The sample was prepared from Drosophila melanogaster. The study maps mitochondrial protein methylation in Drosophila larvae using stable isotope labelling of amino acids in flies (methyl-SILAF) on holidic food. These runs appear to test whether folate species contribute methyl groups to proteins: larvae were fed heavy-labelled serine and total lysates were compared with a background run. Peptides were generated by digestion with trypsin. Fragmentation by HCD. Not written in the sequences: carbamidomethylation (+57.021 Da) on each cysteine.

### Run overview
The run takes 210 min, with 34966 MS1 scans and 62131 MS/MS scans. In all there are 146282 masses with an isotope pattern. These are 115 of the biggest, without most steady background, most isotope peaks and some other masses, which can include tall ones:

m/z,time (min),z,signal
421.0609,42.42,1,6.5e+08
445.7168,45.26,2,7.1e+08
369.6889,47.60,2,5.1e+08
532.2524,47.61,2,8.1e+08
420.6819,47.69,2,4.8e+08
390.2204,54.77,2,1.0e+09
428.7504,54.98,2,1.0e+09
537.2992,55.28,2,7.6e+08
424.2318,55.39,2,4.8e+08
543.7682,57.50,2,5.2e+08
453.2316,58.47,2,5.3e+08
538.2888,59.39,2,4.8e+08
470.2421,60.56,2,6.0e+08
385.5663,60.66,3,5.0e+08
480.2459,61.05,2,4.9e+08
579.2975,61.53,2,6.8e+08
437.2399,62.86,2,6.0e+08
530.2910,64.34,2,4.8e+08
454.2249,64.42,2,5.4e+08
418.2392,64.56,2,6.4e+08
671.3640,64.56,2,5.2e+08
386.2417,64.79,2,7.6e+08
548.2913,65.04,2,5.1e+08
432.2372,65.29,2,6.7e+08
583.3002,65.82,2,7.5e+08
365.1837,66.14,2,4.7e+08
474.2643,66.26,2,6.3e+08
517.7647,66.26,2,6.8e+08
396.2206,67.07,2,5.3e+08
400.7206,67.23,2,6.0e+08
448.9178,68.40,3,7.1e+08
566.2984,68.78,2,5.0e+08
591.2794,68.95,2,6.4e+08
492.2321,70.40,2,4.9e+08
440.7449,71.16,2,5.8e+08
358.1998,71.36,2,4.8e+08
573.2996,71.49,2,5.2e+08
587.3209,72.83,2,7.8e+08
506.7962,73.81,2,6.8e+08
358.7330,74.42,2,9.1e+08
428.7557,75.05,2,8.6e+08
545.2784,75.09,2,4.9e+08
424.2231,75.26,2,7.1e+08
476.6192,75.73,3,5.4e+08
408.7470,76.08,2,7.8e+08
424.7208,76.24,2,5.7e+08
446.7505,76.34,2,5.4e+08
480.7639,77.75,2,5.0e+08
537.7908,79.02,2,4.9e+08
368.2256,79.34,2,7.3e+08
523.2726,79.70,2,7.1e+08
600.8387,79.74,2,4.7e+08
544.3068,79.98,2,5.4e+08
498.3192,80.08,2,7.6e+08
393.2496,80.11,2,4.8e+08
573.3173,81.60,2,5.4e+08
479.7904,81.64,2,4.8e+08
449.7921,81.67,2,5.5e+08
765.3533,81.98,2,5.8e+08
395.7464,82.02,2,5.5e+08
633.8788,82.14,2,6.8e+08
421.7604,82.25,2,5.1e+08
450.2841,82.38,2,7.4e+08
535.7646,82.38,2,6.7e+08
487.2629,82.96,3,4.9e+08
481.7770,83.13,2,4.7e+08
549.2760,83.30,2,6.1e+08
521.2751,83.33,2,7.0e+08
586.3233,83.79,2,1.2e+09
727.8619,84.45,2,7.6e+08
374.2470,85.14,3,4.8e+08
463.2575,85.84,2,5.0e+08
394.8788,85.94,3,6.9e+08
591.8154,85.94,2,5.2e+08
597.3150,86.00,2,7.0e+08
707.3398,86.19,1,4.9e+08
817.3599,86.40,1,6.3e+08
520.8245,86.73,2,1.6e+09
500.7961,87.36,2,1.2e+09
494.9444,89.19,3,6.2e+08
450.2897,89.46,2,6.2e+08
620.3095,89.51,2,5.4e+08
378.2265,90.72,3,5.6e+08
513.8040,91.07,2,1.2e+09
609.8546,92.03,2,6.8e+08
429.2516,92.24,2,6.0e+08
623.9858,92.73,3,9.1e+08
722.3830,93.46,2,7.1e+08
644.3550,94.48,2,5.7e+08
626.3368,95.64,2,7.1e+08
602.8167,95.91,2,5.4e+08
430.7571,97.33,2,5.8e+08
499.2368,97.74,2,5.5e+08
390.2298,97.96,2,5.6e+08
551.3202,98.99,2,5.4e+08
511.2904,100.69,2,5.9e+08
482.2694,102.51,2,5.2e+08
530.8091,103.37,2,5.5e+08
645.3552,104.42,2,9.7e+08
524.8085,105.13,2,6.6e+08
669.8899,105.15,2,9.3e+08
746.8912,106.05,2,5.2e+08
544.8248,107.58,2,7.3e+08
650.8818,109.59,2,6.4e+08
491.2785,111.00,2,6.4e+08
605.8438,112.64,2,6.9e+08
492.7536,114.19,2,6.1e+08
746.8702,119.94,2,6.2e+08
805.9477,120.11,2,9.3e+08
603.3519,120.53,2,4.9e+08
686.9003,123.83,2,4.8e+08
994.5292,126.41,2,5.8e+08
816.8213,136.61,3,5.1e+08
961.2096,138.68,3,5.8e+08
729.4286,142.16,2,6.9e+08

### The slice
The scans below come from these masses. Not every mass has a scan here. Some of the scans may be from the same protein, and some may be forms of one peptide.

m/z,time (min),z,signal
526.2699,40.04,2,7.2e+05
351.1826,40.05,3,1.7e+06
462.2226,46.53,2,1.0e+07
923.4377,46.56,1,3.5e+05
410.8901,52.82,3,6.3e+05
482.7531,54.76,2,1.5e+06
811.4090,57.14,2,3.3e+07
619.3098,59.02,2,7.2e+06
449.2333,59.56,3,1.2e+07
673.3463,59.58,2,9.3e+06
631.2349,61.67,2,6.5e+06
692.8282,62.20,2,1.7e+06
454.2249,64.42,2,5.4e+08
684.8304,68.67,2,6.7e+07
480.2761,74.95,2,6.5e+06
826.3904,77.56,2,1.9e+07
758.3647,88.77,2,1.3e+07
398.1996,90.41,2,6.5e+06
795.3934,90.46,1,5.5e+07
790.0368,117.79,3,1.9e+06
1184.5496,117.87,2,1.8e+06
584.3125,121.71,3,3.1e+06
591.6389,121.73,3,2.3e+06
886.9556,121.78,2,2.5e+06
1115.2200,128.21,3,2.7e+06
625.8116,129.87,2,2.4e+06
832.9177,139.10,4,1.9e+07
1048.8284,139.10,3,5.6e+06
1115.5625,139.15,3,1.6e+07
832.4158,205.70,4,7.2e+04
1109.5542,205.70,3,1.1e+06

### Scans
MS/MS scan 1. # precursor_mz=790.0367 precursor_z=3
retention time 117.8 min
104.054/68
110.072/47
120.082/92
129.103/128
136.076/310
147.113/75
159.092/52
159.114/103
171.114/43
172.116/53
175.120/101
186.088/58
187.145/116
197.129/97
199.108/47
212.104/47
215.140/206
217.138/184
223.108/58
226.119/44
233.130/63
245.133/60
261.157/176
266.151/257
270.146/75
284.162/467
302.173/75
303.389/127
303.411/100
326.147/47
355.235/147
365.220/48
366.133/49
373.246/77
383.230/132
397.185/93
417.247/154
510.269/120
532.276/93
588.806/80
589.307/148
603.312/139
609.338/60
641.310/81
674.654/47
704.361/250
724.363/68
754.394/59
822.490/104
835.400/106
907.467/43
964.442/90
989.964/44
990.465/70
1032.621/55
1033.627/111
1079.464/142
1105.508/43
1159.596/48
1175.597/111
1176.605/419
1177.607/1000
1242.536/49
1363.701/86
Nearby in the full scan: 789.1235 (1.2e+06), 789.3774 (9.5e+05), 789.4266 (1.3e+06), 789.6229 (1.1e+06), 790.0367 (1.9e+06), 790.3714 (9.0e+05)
Peak annotations: 104.054 [imm M] | 129.103 [y1-H2O] | 136.076 [imm Y] | 147.113 [y1] | 217.138 [a2] | 245.133 [b2] | 261.157 [y2] | 326.147 [internal PNN] | 366.133 [internal SYD] | 397.185 [internal PNNA] | 417.247 [y4] | 510.269 [internal PNNAI] | 532.276 [y5] | 603.312 [y6] | 609.338 [internal PNNAIV] | 641.310 [b6] | 704.361 [y7] | 754.394 [b7] | 835.400 [y8] | 964.442 [y9] | 1079.464 [y10] | 1242.536 [y11]
Best match: MLPNNAIVDASYDEMTADGVNK [99%]

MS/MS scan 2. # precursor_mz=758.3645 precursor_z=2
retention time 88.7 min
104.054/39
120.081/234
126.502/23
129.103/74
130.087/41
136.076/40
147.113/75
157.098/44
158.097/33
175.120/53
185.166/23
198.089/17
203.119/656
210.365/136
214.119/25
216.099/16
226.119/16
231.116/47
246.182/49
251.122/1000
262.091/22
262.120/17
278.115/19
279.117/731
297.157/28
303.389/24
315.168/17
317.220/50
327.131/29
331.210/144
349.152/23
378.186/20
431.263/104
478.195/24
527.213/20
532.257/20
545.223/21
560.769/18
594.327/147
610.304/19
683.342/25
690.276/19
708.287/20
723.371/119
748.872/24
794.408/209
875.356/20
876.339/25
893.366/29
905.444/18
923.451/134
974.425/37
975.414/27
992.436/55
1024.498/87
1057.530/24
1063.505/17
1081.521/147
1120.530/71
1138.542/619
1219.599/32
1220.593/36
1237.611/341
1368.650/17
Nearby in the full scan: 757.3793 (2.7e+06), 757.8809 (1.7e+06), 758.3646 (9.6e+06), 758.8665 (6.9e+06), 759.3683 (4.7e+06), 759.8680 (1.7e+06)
Peak annotations: 104.054 [imm M] | 120.081 [imm F] | 129.103 [y1-H2O] | 130.087 [y1-NH3] | 136.076 [imm Y] | 147.113 [y1] | 157.098 [internal VG] | 198.089 [internal GGT-H2O] | 214.119 [internal VGG] | 216.099 [internal GGT] | 231.116 [internal MV] | 246.182 [y2] | 251.122 [a2] | 278.115 [internal YN] | 279.117 [b2] | 315.168 [internal VGGT] | 317.220 [y3] | 349.152 [internal YNA] | 378.186 [b3] | 431.263 [y4] | 478.195 [internal AEYN] | 532.257 [y10-H2O++] | 560.769 [y11-H2O++] | 594.327 [y5] | 610.304 [y12-H2O++] | 723.371 [y6] | 794.408 [y7] | 905.444 [y8-H2O] | 923.451 [y8] | 1024.498 [y9] | 1063.505 [y10-H2O] | 1081.521 [y10] | 1120.530 [y11-H2O] | 1138.542 [y11] | 1219.599 [y12-H2O] | 1220.593 [y12-NH3] | 1237.611 [y12] | 1368.650 [y13]
Best match: FMVGGTEAEYNAVK [99%]

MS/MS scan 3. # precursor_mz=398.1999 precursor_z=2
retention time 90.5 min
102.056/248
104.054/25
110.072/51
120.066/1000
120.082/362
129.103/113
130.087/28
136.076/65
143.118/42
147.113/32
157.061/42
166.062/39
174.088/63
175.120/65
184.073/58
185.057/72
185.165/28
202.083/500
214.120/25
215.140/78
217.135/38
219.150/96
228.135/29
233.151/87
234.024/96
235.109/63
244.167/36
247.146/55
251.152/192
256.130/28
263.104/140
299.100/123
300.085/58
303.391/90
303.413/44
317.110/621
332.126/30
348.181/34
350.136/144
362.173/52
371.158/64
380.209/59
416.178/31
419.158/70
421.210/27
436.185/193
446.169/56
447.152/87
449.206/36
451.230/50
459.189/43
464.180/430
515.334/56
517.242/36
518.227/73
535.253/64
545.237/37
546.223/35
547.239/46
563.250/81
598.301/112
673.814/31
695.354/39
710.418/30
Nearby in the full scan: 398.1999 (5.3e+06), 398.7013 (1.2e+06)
Peak annotations: 102.056 [y1-H2O] | 120.066 [y1] | 120.082 [imm F] | 174.088 [a2] | 184.073 [b2-H2O] | 185.057 [b2-NH3] | 202.083 [b2] | 215.140 [y2-H2O] | 219.150 [internal FV-CO] | 233.151 [y2] | 235.109 [internal DF-CO] | 247.146 [internal FV] | 263.104 [internal DF] | 299.100 [b3-H2O] | 300.085 [b3-NH3] | 317.110 [b3] | 332.126 [internal SDF-H2O] | 350.136 [internal SDF] | 362.173 [internal DFV] | 436.185 [a4] | 446.169 [b4-H2O] | 447.152 [b4-NH3] | 449.206 [internal SDFV] | 464.180 [b4] | 535.253 [a5] | 545.237 [b5-H2O] | 546.223 [b5-NH3] | 563.250 [b5]
Best match: NSDFVIT [98%]

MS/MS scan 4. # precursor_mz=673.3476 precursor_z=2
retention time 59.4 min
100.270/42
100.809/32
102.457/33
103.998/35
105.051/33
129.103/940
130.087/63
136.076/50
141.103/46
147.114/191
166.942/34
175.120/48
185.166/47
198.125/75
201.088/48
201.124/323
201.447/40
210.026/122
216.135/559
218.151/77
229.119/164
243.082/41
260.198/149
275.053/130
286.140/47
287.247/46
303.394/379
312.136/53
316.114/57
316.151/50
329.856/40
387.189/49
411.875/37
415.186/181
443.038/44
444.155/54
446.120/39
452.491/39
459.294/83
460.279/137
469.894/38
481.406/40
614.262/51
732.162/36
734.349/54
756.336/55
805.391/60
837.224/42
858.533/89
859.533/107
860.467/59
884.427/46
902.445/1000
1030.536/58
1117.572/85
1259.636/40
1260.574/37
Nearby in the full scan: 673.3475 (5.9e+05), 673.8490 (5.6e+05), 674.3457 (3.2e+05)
Peak annotations: 129.103 [y1-H2O] | 130.087 [y1-NH3] | 147.114 [y1] | 201.124 [a2] | 218.151 [y2] | 229.119 [b2] | 286.140 [internal DGL] | 316.151 [b3] | 444.155 [internal PACD] | 459.294 [y5] | 614.262 [internal PACDGL] | 734.349 [y7] | 805.391 [y8] | 884.427 [y9-H2O] | 902.445 [y9] | 1030.536 [y10] | 1117.572 [y11]
Best match: DISKPACDGLAAK [99%]

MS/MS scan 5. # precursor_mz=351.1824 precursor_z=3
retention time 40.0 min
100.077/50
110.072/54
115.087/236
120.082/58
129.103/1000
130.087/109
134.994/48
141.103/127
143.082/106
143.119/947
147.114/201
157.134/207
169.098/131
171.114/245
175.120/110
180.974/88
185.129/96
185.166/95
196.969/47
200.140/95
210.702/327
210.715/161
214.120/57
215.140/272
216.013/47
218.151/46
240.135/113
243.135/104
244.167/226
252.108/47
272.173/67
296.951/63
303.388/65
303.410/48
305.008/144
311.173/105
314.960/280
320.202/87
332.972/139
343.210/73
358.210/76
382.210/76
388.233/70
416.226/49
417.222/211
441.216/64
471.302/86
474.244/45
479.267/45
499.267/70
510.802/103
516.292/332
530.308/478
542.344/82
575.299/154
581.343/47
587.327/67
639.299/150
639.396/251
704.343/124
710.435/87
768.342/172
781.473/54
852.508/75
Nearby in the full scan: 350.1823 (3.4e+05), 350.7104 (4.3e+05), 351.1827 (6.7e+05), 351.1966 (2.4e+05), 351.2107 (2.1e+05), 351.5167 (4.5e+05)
Peak annotations: 129.103 [y1-H2O] | 130.087 [y1-NH3] | 143.119 [a2] | 147.114 [y1] | 171.114 [b2] | 240.135 [y4++] | 441.216 [y7++] | 479.267 [y4] | 575.299 [y5-CH4SO] | 639.299 [y5] | 704.343 [y6-CH4SO] | 768.342 [y6]
Best match: AVLECM(+15.99)GKK [99%]

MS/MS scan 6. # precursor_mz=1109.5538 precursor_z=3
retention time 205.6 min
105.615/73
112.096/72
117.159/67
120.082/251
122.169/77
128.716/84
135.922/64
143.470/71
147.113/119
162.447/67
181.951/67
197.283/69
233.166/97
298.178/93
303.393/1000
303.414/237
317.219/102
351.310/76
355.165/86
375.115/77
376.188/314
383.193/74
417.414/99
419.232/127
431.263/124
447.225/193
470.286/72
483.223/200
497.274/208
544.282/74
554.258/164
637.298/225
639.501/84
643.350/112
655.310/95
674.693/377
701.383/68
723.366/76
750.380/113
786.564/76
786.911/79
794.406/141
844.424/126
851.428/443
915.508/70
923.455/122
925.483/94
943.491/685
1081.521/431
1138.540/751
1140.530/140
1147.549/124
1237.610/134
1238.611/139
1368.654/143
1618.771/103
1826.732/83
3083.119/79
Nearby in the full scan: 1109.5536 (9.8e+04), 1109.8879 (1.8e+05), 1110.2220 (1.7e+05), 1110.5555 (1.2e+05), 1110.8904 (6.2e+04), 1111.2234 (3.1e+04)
Against scan 2, this peptide measures about 1810.93 Da heavier. The peaks in common include that scan's y4, y6, y7, y8, y10, y11, y12 and y13.
Peak annotations: 120.082 [imm F] | 147.113 [y1] | 233.166 [a2] | 317.219 [y3] | 355.165 [internal PGAE] | 376.188 [b3] | 383.193 [internal DAPV] | 419.232 [a4] | 431.263 [y4] | 447.225 [b4] | 483.223 [internal PGAEQ] | 497.274 [internal PVSGGV] | 544.282 [b5] | 554.258 [internal PGAEQA] | 643.350 [b6] | 723.366 [y6] | 794.406 [y7] | 844.424 [b9] | 923.455 [y8] | 925.483 [b10-H2O] | 943.491 [b10] | 1081.521 [y10] | 1138.540 [y11] | 1237.610 [y12] | 1238.611 [y12 isotope] | 1368.654 [y13]
Best match: FIDAPVSGGVPGAEQATLTFMVGGTEAEYNAVK [99%]

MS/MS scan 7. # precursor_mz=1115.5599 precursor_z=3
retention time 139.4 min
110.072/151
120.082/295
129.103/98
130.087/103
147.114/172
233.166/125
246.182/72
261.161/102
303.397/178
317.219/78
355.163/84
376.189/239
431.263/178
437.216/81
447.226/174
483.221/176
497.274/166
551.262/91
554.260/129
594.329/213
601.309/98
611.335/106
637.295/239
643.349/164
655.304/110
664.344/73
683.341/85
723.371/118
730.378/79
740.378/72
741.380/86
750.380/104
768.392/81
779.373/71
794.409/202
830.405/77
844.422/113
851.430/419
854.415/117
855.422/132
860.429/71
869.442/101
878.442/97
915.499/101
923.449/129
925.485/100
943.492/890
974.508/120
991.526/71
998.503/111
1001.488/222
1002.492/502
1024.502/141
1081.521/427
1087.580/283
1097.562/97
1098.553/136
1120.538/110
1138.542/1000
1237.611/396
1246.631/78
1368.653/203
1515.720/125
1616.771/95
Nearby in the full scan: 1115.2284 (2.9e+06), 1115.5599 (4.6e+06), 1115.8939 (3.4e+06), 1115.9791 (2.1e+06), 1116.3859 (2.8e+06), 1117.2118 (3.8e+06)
Peak annotations: 120.082 [imm F] | 129.103 [y1-H2O] | 130.087 [y1-NH3] | 147.114 [y1] | 233.166 [a2] | 246.182 [y2] | 261.161 [b2] | 317.219 [y3] | 376.189 [b3] | 431.263 [y4] | 447.226 [b4] | 497.274 [internal PVSGGV] | 594.329 [y5] | 643.349 [b6] | 723.371 [y6] | 730.378 [b7] | 794.409 [y7] | 844.422 [b9] | 915.499 [a10] | 923.449 [y8] | 925.485 [b10-H2O] | 943.492 [b10] | 1024.502 [y9] | 1081.521 [y10] | 1120.538 [y11-H2O] | 1138.542 [y11] | 1237.611 [y12] | 1368.653 [y13] | 1515.720 [y14] | 1616.771 [y15]
Best match: FIDAPVSGGVP(+15.99)GAEQATLTFMVGGTEAEYNAVK isolated at M+2 [90%]

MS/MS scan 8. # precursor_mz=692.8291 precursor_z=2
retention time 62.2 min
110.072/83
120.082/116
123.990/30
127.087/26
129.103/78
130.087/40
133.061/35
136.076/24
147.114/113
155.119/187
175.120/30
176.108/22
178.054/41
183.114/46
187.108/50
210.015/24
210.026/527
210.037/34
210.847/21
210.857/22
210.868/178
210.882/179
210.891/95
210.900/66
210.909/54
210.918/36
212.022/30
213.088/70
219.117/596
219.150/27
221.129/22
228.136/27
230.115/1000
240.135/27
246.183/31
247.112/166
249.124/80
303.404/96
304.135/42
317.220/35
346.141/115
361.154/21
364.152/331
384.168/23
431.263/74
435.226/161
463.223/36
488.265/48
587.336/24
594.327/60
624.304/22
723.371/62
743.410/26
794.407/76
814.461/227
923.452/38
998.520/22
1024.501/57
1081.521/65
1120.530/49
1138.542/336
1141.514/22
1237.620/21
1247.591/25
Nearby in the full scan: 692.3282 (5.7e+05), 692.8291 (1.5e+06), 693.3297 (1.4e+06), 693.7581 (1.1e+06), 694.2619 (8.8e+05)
Relative to scan 2, this peptide measures about 131.07 Da lighter. The peaks in common include that scan's y5, y6, y7, y8, y9, y10, y11 and y12. Moved by the same mass: scan 2's b3 to 247.112 (b2 here).
Peak annotations: 129.103 [y1-H2O] | 130.087 [y1-NH3] | 136.076 [imm Y] | 147.114 [y1] | 183.114 [b2-CH4SO] | 219.117 [a2] | 240.135 [b3-CH4SO] | 246.183 [y2] | 247.112 [b2] | 304.135 [b3] | 317.220 [y3] | 346.141 [internal AEY-H2O] | 361.154 [b4] | 364.152 [internal AEY] | 431.263 [y4] | 594.327 [y5] | 723.371 [y6] | 794.407 [y7] | 923.452 [y8] | 1024.501 [y9] | 1081.521 [y10] | 1120.530 [y11-H2O] | 1138.542 [y11] | 1237.620 [y12]
Best match: M(+15.99)VGGTEAEYNAVK [99%]

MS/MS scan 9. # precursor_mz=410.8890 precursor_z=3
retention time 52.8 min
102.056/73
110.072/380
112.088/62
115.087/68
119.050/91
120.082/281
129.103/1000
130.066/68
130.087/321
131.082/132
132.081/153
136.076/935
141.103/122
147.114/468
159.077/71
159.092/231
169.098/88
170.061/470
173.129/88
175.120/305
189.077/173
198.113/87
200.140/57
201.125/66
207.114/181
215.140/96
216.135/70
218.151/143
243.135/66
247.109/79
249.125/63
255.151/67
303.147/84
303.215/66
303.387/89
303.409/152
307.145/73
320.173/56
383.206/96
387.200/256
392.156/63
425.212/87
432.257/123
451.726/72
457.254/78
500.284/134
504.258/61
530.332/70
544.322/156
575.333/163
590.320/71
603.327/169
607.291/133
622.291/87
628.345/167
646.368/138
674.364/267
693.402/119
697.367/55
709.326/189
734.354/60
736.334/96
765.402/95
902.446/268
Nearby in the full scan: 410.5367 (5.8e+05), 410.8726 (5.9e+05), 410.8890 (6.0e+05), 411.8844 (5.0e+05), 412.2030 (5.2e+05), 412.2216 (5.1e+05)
Relative to scan 4, this peptide measures about 115.04 Da lighter. The peaks in common include scan 4's y1, y2, y7 and y9.
Peak annotations: 129.103 [y1-H2O] | 130.087 [y1-NH3] | 147.114 [y1] | 173.129 [a2] | 200.140 [y2-H2O] | 201.125 [b2] | 218.151 [y2] | 320.173 [b6-H2O++] | 451.726 [y9++] | 734.354 [y7] | 902.446 [y9]
Best match: ISKPACDGLAAK [80%]

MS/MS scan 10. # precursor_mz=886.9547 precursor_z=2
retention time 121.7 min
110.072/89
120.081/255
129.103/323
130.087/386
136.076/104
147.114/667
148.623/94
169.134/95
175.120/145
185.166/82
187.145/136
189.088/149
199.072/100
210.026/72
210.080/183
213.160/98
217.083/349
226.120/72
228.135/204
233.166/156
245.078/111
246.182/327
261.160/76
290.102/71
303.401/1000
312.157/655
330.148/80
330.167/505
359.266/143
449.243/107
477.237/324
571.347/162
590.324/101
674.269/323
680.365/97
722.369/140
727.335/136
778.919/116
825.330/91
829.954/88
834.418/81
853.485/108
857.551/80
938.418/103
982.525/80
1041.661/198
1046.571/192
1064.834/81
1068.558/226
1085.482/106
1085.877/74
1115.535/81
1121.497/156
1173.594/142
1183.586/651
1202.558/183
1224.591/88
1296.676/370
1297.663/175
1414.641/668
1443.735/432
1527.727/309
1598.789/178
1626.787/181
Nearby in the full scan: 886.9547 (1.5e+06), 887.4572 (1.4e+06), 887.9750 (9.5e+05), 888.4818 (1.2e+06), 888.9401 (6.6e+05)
Peak annotations: 120.081 [imm F] | 129.103 [y1-H2O] | 130.087 [y1-NH3] | 147.114 [y1] | 185.166 [internal LV-CO] | 189.088 [a2] | 199.072 [b2-H2O] | 213.160 [internal LV] | 217.083 [b2] | 233.166 [internal IF-CO] | 246.182 [y2] | 261.160 [internal IF] | 312.157 [b3-H2O] | 330.167 [b3] | 359.266 [y3] | 449.243 [a4] | 477.237 [b4] | 571.347 [y5] | 590.324 [b5] | 722.369 [y13++] | 727.335 [b6] | 778.919 [y14++] | 1046.571 [y10] | 1115.535 [b10] | 1183.586 [y11] | 1202.558 [b11] | 1296.676 [y12] | 1414.641 [b13] | 1443.735 [y13] | 1527.727 [b14] | 1626.787 [b15]
Best match: DTIFIDSSTISPDLVK + a sodium ion in place of a proton (+21.982 Da) (site open) [90%]

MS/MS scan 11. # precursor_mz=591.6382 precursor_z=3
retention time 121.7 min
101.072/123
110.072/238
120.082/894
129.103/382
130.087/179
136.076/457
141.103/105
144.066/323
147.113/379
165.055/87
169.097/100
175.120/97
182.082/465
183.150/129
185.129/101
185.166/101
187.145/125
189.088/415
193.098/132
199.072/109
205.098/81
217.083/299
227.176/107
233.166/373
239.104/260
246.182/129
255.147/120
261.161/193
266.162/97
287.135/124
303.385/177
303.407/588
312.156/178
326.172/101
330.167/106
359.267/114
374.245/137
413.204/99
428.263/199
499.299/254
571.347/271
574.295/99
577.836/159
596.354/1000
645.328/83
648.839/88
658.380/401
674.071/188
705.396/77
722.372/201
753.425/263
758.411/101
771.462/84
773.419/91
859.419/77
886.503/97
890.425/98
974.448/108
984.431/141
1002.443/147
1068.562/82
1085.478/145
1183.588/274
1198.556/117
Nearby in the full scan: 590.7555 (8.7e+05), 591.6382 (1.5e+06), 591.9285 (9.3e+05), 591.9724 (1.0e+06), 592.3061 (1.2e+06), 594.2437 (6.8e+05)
The same neutral mass as scan 10, in a different charge state and at about the same time. Shared peaks include scan 10's b2, b3, y1, y2, y3, y5, y11 and y13++.
Peak annotations: 120.082 [imm F] | 129.103 [y1-H2O] | 130.087 [y1-NH3] | 147.113 [y1] | 189.088 [a2] | 199.072 [b2-H2O] | 217.083 [b2] | 246.182 [y2] | 312.156 [b3-H2O] | 326.172 [internal PDL] | 330.167 [b3] | 359.267 [y3] | 374.245 [internal IFI] | 413.204 [internal ISPD] | 571.347 [y5] | 648.839 [y12++] | 658.380 [y6] | 722.372 [y13++] | 771.462 [y7] | 974.448 [a9] | 984.431 [b9-H2O] | 1002.443 [b9] | 1183.588 [y11]
Best match: DTIFIDSSTISPDLVK, carrying a sodium ion in place of a proton (+21.982 Da) at an undetermined site [90%]

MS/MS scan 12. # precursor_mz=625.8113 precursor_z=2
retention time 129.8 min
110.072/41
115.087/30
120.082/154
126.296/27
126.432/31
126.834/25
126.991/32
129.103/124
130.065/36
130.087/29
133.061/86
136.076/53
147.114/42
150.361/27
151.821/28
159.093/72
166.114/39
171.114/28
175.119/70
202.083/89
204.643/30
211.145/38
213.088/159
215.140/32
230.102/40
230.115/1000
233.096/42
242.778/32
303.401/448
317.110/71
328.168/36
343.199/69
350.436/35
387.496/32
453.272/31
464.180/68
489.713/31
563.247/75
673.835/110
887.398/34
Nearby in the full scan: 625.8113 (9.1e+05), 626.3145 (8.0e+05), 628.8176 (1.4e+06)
Against scan 3, the neutral mass is about 455.22 Da heavier. The peaks in common include scan 3's b2, b3, b4 and b5.
Peak annotations: 120.082 [imm F] | 133.061 [y1] | 202.083 [b2] | 211.145 [internal LP] | 213.088 [y2-NH3] | 215.140 [internal IT] | 230.115 [y2] | 233.096 [internal TM] | 317.110 [b3] | 343.199 [y3] | 464.180 [b4] | 563.247 [b5]
Best match: NSDFVITMLPN [99%]

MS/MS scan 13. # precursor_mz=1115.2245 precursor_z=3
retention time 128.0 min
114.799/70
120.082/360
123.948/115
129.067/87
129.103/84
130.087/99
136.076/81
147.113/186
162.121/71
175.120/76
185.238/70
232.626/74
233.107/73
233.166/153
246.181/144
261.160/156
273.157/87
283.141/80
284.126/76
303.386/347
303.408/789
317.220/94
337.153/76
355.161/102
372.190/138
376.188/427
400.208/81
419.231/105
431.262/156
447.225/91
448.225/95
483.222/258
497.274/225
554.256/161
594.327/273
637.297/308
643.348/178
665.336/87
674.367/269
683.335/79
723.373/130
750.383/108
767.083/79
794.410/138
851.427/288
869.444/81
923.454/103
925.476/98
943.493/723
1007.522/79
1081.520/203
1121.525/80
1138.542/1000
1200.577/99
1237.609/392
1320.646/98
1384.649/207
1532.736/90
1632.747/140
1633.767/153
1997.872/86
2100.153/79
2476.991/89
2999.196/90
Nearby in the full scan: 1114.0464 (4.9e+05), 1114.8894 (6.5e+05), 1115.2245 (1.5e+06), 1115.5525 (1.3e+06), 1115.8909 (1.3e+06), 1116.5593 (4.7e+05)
Peak annotations: 120.082 [imm F] | 129.067 [internal GA] | 129.103 [y1-H2O] | 130.087 [y1-NH3] | 136.076 [imm Y] | 147.113 [y1] | 233.166 [a2] | 246.181 [y2] | 261.160 [b2] | 284.126 [internal DAP] | 317.220 [y3] | 355.161 [internal PGAE] | 376.188 [b3] | 419.231 [a4] | 431.262 [y4] | 447.225 [b4] | 483.222 [internal PGAEQ] | 497.274 [internal PVSGGV] | 554.256 [internal PGAEQA] | 594.327 [y5] | 643.348 [b6] | 723.373 [y6] | 794.410 [y7] | 923.454 [y8] | 925.476 [b10-H2O] | 943.493 [b10] | 1081.520 [y10] | 1121.525 [y11-NH3] | 1138.542 [y11] | 1200.577 [y23++] | 1237.609 [y12] | 1320.646 [y13-CH4SO] | 1384.649 [y13] | 1532.736 [y31-H2O++] | 1632.747 [y15]
Best match: FIDAPVSGGVPGAEQATLTFM(+15.99)VGGTEAEYNAVK isolated at M+1 [99%]

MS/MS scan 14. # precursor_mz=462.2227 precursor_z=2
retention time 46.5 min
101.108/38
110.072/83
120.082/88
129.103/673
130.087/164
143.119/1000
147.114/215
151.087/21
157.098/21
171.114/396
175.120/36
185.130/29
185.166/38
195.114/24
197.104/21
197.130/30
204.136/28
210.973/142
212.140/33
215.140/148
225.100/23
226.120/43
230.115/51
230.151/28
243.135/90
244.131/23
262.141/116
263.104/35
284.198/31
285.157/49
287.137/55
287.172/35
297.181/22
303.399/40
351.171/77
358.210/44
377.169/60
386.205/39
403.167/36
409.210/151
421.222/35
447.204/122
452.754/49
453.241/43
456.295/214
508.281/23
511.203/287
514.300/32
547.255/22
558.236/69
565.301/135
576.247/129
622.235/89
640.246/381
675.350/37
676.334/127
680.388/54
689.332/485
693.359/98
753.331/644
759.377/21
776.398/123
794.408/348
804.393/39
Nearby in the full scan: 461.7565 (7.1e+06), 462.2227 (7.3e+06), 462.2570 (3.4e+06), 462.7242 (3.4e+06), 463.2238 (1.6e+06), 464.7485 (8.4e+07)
Against scan 5, this peptide measures about 128.09 Da lighter. Recurring here: scan 5's b2 and y1. Moved by the same mass, divided by the ion's charge: scan 5's y4 to 351.171 (y3 here), y5 to 511.203 (y4 here), y6 to 640.246 (y5 here), y7++ to 377.169 (y6++ here).
Peak annotations: 101.108 [imm K] | 129.103 [y1-H2O] | 130.087 [y1-NH3] | 143.119 [a2] | 147.114 [y1] | 171.114 [b2] | 204.136 [y2] | 215.140 [internal LE-CO] | 243.135 [internal LE] | 284.198 [b3] | 287.172 [y3-CH4SO] | 351.171 [y3] | 377.169 [y6++] | 403.167 [internal LEC] | 447.204 [y4-CH4SO] | 511.203 [y4] | 576.247 [y5-CH4SO] | 622.235 [y5-H2O] | 640.246 [y5] | 689.332 [y6-CH4SO] | 753.331 [y6]
Best match: AVLECM(+15.99)GK [99%]
Probable second peptide in the scan: KTQGVFDK (2+), giving 230.151 [b2] | 262.141 [y2] | 358.210 [b3] | 409.210 [y3] | 508.281 [y4] | 514.300 [b5] | 565.301 [y5] | 693.359 [y6] | 776.398 [b7] | 794.408 [y7]

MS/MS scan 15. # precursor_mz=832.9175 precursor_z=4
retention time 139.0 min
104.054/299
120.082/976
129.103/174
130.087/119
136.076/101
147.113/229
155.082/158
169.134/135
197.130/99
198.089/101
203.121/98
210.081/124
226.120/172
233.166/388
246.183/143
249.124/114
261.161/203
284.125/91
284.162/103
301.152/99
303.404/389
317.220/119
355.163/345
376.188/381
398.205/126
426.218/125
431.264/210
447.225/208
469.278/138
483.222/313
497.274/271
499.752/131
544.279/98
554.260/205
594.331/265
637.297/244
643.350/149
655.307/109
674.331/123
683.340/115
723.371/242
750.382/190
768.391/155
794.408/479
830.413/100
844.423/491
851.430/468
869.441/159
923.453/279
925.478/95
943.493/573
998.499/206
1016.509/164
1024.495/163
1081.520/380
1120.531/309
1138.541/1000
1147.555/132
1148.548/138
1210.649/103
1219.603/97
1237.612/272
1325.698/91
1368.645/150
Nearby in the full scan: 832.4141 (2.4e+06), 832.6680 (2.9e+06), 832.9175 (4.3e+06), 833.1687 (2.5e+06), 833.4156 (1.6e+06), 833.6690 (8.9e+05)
Peak annotations: 104.054 [imm M] | 120.082 [imm F] | 129.103 [y1-H2O] | 130.087 [y1-NH3] | 136.076 [imm Y] | 147.113 [y1] | 155.082 [internal PG] | 169.134 [internal PV-CO] | 197.130 [internal PV] | 226.120 [internal PGA] | 233.166 [a2] | 246.183 [y2] | 249.124 [internal TF] | 261.161 [b2] | 284.125 [internal DAP] | 284.162 [internal PVS] | 301.152 [internal QAT] | 317.220 [y3] | 355.163 [internal PGAE] | 376.188 [b3] | 398.205 [internal PVSGG] | 431.264 [y4] | 447.225 [b4] | 483.222 [internal PGAEQ] | 497.274 [internal PVSGGV] | 544.279 [b5] | 554.260 [internal PGAEQA] | 594.331 [y5] | 643.350 [b6] | 723.371 [y6] | 794.408 [y7] | 844.423 [b9] | 923.453 [y8] | 925.478 [b10-H2O] | 943.493 [b10] | 1024.495 [y9] | 1081.520 [y10] | 1120.531 [y11-H2O] | 1138.541 [y11] | 1219.603 [y12-H2O] | 1237.612 [y12] | 1368.645 [y13]
Best match: FIDAPVSGGVPGAEQATLTFMVGGTEAEYNAVK isolated at M+2 [98%]

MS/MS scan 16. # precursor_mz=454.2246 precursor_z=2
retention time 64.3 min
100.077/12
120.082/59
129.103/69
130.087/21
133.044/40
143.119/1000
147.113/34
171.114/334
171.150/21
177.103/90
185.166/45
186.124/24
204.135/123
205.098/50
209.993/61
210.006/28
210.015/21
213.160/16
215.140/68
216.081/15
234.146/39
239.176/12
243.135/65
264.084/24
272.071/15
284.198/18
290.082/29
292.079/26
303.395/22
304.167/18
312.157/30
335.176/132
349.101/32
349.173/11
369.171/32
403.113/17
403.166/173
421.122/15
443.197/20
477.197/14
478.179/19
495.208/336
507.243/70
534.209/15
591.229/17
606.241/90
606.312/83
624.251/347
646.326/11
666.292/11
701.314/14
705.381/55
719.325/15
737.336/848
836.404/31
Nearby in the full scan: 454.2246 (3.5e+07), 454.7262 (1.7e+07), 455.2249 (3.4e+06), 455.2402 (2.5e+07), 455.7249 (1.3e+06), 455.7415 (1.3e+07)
Relative to scan 14, this peptide measures about 16.00 Da lighter. The peaks in common include that scan's b2, b3, y1 and y2. Moved by the same mass, divided by the ion's charge: scan 14's y3 to 335.176, y4 to 495.208, y5 to 624.251, y6 to 737.336, y6++ to 369.171.
Peak annotations: 129.103 [y1-H2O] | 130.087 [y1-NH3] | 133.044 [imm C(cam)] | 143.119 [a2] | 147.113 [y1] | 171.114 [b2] | 185.166 [internal VL-CO] | 186.124 [y2-H2O] | 204.135 [y2] | 213.160 [internal VL] | 215.140 [internal LE-CO] | 243.135 [internal LE] | 264.084 [internal CM-CO] | 272.071 [internal EC-H2O] | 284.198 [b3] | 290.082 [internal EC] | 292.079 [internal CM] | 335.176 [y3] | 349.101 [internal CMG] | 369.171 [y6++] | 403.113 [internal ECM-H2O] | 403.166 [internal LEC] | 421.122 [internal ECM] | 477.197 [y4-H2O] | 478.179 [y4-NH3] | 495.208 [y4] | 534.209 [internal LECM] | 606.241 [y5-H2O] | 624.251 [y5] | 719.325 [y6-H2O] | 737.336 [y6] | 836.404 [y7]
Best match: AVLECMGK [99%]

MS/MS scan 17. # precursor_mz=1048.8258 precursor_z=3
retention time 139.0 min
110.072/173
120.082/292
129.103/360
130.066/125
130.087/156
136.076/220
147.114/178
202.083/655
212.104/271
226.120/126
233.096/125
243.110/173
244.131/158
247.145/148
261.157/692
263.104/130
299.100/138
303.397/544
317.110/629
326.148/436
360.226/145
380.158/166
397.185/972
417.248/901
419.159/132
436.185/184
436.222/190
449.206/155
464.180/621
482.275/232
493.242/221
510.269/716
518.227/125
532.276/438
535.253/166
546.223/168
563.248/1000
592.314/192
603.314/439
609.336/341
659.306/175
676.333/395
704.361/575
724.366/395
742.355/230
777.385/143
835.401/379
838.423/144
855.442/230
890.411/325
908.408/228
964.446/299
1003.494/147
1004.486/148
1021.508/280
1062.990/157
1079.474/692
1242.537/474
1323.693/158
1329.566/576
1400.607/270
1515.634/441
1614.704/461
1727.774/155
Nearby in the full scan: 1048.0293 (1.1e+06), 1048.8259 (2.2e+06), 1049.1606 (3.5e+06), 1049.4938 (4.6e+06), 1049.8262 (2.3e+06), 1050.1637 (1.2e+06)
Compared with scan 1, the neutral mass is about 776.37 Da heavier. The peaks in common include scan 1's y4, y5, y6, y7, y8, y9, y10 and y11. Moved by the same mass: that scan's b2 to 1021.508 (b9 here).
Peak annotations: 120.082 [imm F] | 129.103 [y1-H2O] | 130.087 [y1-NH3] | 136.076 [imm Y] | 147.114 [y1] | 202.083 [b2] | 212.104 [internal PN] | 233.096 [internal TM] | 244.131 [y2-NH3] | 247.145 [internal FV] | 261.157 [y2] | 263.104 [internal DF] | 299.100 [b3-H2O] | 317.110 [b3] | 326.148 [internal PNN] | 360.226 [y3] | 397.185 [internal PNNA] | 417.248 [y4] | 419.159 [internal MTAD] | 436.185 [a4] | 449.206 [internal SDFV] | 464.180 [b4] | 510.269 [internal PNNAI] | 532.276 [y5] | 535.253 [a5] | 546.223 [b5-NH3] | 563.248 [b5] | 603.314 [y6] | 609.336 [internal PNNAIV] | 659.306 [b6-NH3] | 676.333 [b6] | 704.361 [y7] | 777.385 [b7] | 835.401 [y8] | 890.411 [b8-H2O] | 964.446 [y9] | 1003.494 [b9-H2O] | 1004.486 [b9-NH3] | 1021.508 [b9] | 1079.474 [y10] | 1242.537 [y11] | 1329.566 [y12] | 1400.607 [y13] | 1515.634 [y14] | 1614.704 [y15] | 1727.774 [y16]
Best match: NSDFVITMLPNNAIVDASYDEMTADGVNK [99%]

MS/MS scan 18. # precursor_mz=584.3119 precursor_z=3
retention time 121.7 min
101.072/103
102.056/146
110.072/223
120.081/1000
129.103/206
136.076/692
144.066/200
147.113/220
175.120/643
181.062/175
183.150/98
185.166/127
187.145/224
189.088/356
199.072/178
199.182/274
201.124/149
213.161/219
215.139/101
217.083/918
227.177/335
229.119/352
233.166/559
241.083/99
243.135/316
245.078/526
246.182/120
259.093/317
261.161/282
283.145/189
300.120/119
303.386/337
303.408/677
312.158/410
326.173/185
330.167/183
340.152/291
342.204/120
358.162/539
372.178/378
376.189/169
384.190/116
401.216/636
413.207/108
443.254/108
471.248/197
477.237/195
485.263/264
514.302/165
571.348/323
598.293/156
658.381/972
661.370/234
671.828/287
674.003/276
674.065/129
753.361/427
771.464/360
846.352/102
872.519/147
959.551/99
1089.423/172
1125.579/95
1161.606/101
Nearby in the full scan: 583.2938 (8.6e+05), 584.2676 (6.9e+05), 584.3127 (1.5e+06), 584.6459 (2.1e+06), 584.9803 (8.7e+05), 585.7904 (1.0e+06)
Against scan 11, the neutral mass is about 21.98 Da lighter. Shared peaks include that scan's b2, b3, y1, y2, y5, y6 and y7. Shifted by that mass: that scan's y11 to 1161.606.
Peak annotations: 120.081 [imm F] | 129.103 [y1-H2O] | 147.113 [y1] | 189.088 [a2] | 199.072 [b2-H2O] | 217.083 [b2] | 246.182 [y2] | 300.120 [internal SPD] | 312.158 [b3-H2O] | 326.173 [internal PDL] | 330.167 [b3] | 376.189 [internal FID] | 413.207 [internal ISPD] | 477.237 [b4] | 571.348 [y5] | 658.381 [y6] | 771.464 [y7] | 872.519 [y8] | 959.551 [y9] | 1161.606 [y11]
Best match: DTIFIDSSTISPDLVK [99%]

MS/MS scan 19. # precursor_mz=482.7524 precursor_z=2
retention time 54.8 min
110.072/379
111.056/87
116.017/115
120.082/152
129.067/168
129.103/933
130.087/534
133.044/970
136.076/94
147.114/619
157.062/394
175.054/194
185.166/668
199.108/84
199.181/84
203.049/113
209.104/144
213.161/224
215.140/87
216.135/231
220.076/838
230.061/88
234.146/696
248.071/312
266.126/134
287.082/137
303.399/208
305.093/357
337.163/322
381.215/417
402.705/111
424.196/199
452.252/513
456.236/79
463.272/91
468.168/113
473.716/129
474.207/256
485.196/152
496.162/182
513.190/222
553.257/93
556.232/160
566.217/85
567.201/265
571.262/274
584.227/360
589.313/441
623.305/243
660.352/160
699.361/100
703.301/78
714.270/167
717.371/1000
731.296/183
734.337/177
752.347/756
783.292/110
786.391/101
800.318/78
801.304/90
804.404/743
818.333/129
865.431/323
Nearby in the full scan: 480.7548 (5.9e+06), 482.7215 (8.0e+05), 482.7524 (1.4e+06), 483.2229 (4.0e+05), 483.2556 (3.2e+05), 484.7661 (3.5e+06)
Peak annotations: 129.103 [y1-H2O] | 130.087 [y1-NH3] | 133.044 [imm C(cam)] | 147.114 [y1] | 185.166 [a2] | 213.161 [b2] | 463.272 [y4] | 623.305 [y5] | 734.337 [y6-H2O] | 752.347 [y6] | 865.431 [y7]
Best match: VLECMGKK [99%]

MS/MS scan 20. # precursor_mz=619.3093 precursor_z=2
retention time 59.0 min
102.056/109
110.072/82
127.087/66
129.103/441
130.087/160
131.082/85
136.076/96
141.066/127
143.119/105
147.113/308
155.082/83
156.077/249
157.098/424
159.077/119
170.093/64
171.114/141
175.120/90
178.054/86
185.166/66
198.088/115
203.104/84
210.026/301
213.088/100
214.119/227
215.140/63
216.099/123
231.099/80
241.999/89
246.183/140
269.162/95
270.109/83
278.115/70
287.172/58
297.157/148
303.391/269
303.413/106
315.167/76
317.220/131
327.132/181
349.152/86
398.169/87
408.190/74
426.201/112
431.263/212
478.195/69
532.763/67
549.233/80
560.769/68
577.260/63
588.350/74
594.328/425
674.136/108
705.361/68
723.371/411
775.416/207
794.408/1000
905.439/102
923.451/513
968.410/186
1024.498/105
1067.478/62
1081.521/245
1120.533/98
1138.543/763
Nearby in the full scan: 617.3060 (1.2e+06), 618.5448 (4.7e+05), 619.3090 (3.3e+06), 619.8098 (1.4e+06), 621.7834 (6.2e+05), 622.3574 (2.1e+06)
Compared with scan 2, this peptide measures about 278.11 Da lighter. The peaks in common include that scan's y4, y5, y6, y7, y8, y9, y10 and y11.
Peak annotations: 102.056 [imm E] | 129.103 [a2] | 130.087 [y1-NH3] | 131.082 [internal GT-CO] | 136.076 [imm Y] | 141.066 [internal GT-H2O] | 143.119 [internal AV-CO] | 147.113 [y1] | 157.098 [b2] | 159.077 [internal GT] | 171.114 [internal AV] | 198.088 [internal GGT-H2O] | 203.104 [internal TE-CO] | 213.088 [internal TE-H2O] | 214.119 [b3] | 216.099 [internal GGT] | 231.099 [internal TE] | 246.183 [y2] | 278.115 [internal YN] | 287.172 [a4] | 297.157 [b4-H2O] | 315.167 [b4] | 317.220 [y3] | 349.152 [internal YNA] | 426.201 [b5-H2O] | 431.263 [y4] | 478.195 [internal AEYN] | 560.769 [y11-H2O++] | 594.328 [y5] | 705.361 [y6-H2O] | 723.371 [y6] | 794.408 [y7] | 905.439 [y8-H2O] | 923.451 [y8] | 1024.498 [y9] | 1081.521 [y10] | 1120.533 [y11-H2O] | 1138.543 [y11]
Best match: VGGTEAEYNAVK [99%]

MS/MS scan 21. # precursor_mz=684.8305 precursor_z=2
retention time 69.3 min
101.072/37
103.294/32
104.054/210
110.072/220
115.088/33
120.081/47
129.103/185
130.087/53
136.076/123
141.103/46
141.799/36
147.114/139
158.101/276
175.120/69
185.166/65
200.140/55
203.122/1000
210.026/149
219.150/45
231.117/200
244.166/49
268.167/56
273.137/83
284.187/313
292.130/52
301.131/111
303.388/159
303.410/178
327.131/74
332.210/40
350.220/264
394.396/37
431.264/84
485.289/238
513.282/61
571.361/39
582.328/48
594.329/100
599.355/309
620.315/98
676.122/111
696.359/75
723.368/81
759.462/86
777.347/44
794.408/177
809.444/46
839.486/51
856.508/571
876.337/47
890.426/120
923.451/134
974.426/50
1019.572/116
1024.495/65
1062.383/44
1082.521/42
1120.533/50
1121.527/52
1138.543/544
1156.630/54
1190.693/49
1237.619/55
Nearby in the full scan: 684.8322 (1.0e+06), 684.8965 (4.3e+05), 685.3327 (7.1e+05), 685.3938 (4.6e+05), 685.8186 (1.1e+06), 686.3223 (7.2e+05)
Compared with scan 8, this peptide measures about 16.00 Da lighter. Recurring here: that scan's y4, y5, y6, y7, y8, y9, y11 and y12. Shifted by that mass: scan 8's b2 to 231.117.
Peak annotations: 104.054 [imm M] | 129.103 [y1-H2O] | 130.087 [y1-NH3] | 136.076 [imm Y] | 147.114 [y1] | 203.122 [a2] | 231.117 [b2] | 431.264 [y4] | 594.329 [y5] | 723.368 [y6] | 794.408 [y7] | 923.451 [y8] | 1024.495 [y9] | 1120.533 [y11-H2O] | 1121.527 [y11-H2O isotope] | 1138.543 [y11] | 1237.619 [y12]
Best match: MVGGTEAEYNAVK [99%]

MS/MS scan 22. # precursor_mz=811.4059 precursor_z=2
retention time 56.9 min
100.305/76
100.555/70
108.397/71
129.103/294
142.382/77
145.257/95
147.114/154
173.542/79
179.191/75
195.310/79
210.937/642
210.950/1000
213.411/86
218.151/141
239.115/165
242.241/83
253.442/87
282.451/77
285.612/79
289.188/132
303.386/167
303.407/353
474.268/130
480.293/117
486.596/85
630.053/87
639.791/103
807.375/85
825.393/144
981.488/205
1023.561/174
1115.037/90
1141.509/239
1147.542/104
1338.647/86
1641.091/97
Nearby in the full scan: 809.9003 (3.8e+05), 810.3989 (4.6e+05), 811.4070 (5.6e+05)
Peak annotations: 129.103 [y1-H2O] | 147.114 [y1] | 218.151 [y2] | 289.188 [y3] | 474.268 [y5] | 480.293 [b4] | 639.791 [y12++] | 825.393 [y8] | 981.488 [y10] | 1141.509 [y11] | 1147.542 [b10]
Best match: KITHCGVYGMGQAAK isolated at M+1 [99%]

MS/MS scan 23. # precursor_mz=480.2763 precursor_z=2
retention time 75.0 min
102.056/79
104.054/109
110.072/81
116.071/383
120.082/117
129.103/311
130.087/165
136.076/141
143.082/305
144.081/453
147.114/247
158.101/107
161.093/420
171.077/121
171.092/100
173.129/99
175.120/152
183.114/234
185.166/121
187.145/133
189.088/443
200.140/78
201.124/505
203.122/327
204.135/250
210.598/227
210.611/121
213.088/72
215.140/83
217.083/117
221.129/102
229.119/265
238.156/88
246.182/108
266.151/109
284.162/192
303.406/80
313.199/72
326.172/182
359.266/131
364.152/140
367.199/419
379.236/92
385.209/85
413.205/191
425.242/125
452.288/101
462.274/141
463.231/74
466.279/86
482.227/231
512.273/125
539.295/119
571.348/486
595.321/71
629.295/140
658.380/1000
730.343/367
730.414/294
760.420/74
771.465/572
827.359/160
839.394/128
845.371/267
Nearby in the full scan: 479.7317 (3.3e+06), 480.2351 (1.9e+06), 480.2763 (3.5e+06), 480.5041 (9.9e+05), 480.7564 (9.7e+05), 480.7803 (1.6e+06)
Relative to scan 18, this peptide measures about 791.38 Da lighter. Recurring here: that scan's y1, y2, y5, y6 and y7.
Peak annotations: 129.103 [y1-H2O] | 130.087 [y1-NH3] | 147.114 [y1] | 161.093 [a2] | 171.077 [b2-H2O] | 189.088 [b2] | 246.182 [y2] | 284.162 [b3-H2O] | 326.172 [internal PDL] | 359.266 [y3] | 413.205 [internal ISPD] | 425.242 [internal PDLV] | 571.348 [y5] | 658.380 [y6] | 771.465 [y7]
Best match: STISPDLVK [99%]

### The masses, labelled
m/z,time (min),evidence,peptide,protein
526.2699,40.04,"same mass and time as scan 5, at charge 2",AVLECM(+15.99)GKK,Hibadh
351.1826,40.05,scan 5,AVLECM(+15.99)GKK,Hibadh
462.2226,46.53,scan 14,AVLECM(+15.99)GK,Hibadh
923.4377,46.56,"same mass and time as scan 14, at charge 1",AVLECM(+15.99)GK,Hibadh
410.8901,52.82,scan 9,ISKPACDGLAAK (uncertain),"Hibadh, if the peptide is right"
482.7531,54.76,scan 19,VLECMGKK,Hibadh
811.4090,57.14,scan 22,KITHCGVYGMGQAAK isolated at M+1,Hibadh
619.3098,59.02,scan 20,VGGTEAEYNAVK,Hibadh
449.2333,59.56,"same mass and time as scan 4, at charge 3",DISKPACDGLAAK,Hibadh
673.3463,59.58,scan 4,DISKPACDGLAAK,Hibadh
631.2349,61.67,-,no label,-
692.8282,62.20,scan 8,M(+15.99)VGGTEAEYNAVK,Hibadh
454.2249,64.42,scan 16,AVLECMGK,Hibadh
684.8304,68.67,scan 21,MVGGTEAEYNAVK,Hibadh
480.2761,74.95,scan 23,STISPDLVK,Hibadh
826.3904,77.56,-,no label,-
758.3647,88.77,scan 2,FMVGGTEAEYNAVK,Hibadh
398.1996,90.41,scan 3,NSDFVIT,Hibadh
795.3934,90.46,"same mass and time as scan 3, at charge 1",NSDFVIT,Hibadh
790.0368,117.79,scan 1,MLPNNAIVDASYDEMTADGVNK,Hibadh
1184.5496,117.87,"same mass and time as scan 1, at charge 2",MLPNNAIVDASYDEMTADGVNK,Hibadh
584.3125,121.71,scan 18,DTIFIDSSTISPDLVK,Hibadh
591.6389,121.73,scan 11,"DTIFIDSSTISPDLVK and a sodium ion in place of a proton (+21.982 Da), position not fixed by the fragments",Hibadh
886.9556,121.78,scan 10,"DTIFIDSSTISPDLVK, carrying a sodium ion in place of a proton (+21.982 Da) at an undetermined site",Hibadh
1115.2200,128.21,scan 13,FIDAPVSGGVPGAEQATLTFM(+15.99)VGGTEAEYNAVK isolated at M+1,Hibadh
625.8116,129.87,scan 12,NSDFVITMLPN,Hibadh
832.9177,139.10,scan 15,FIDAPVSGGVPGAEQATLTFMVGGTEAEYNAVK isolated at M+2,Hibadh
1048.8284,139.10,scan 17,NSDFVITMLPNNAIVDASYDEMTADGVNK,Hibadh
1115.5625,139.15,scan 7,FIDAPVSGGVP(+15.99)GAEQATLTFMVGGTEAEYNAVK isolated at M+2,Hibadh
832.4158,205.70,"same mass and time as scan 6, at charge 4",FIDAPVSGGVPGAEQATLTFMVGGTEAEYNAVK,Hibadh
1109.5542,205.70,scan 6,FIDAPVSGGVPGAEQATLTFMVGGTEAEYNAVK,Hibadh

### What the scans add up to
- Scans 1, 2, 3, 4, 5, 6, 7, 8, 10, 11, 12, 13, 14, 15, 16, 17, 18, 19, 20, 21, 22 and 23: 15 peptides of 3-hydroxyisobutyrate dehydrogenase, mitochondrial (Hibadh, Q9V8M5). These scans cover residues 58-70, 84-128 and 141-196 of its 324 residues. Scan 9 may belong here too.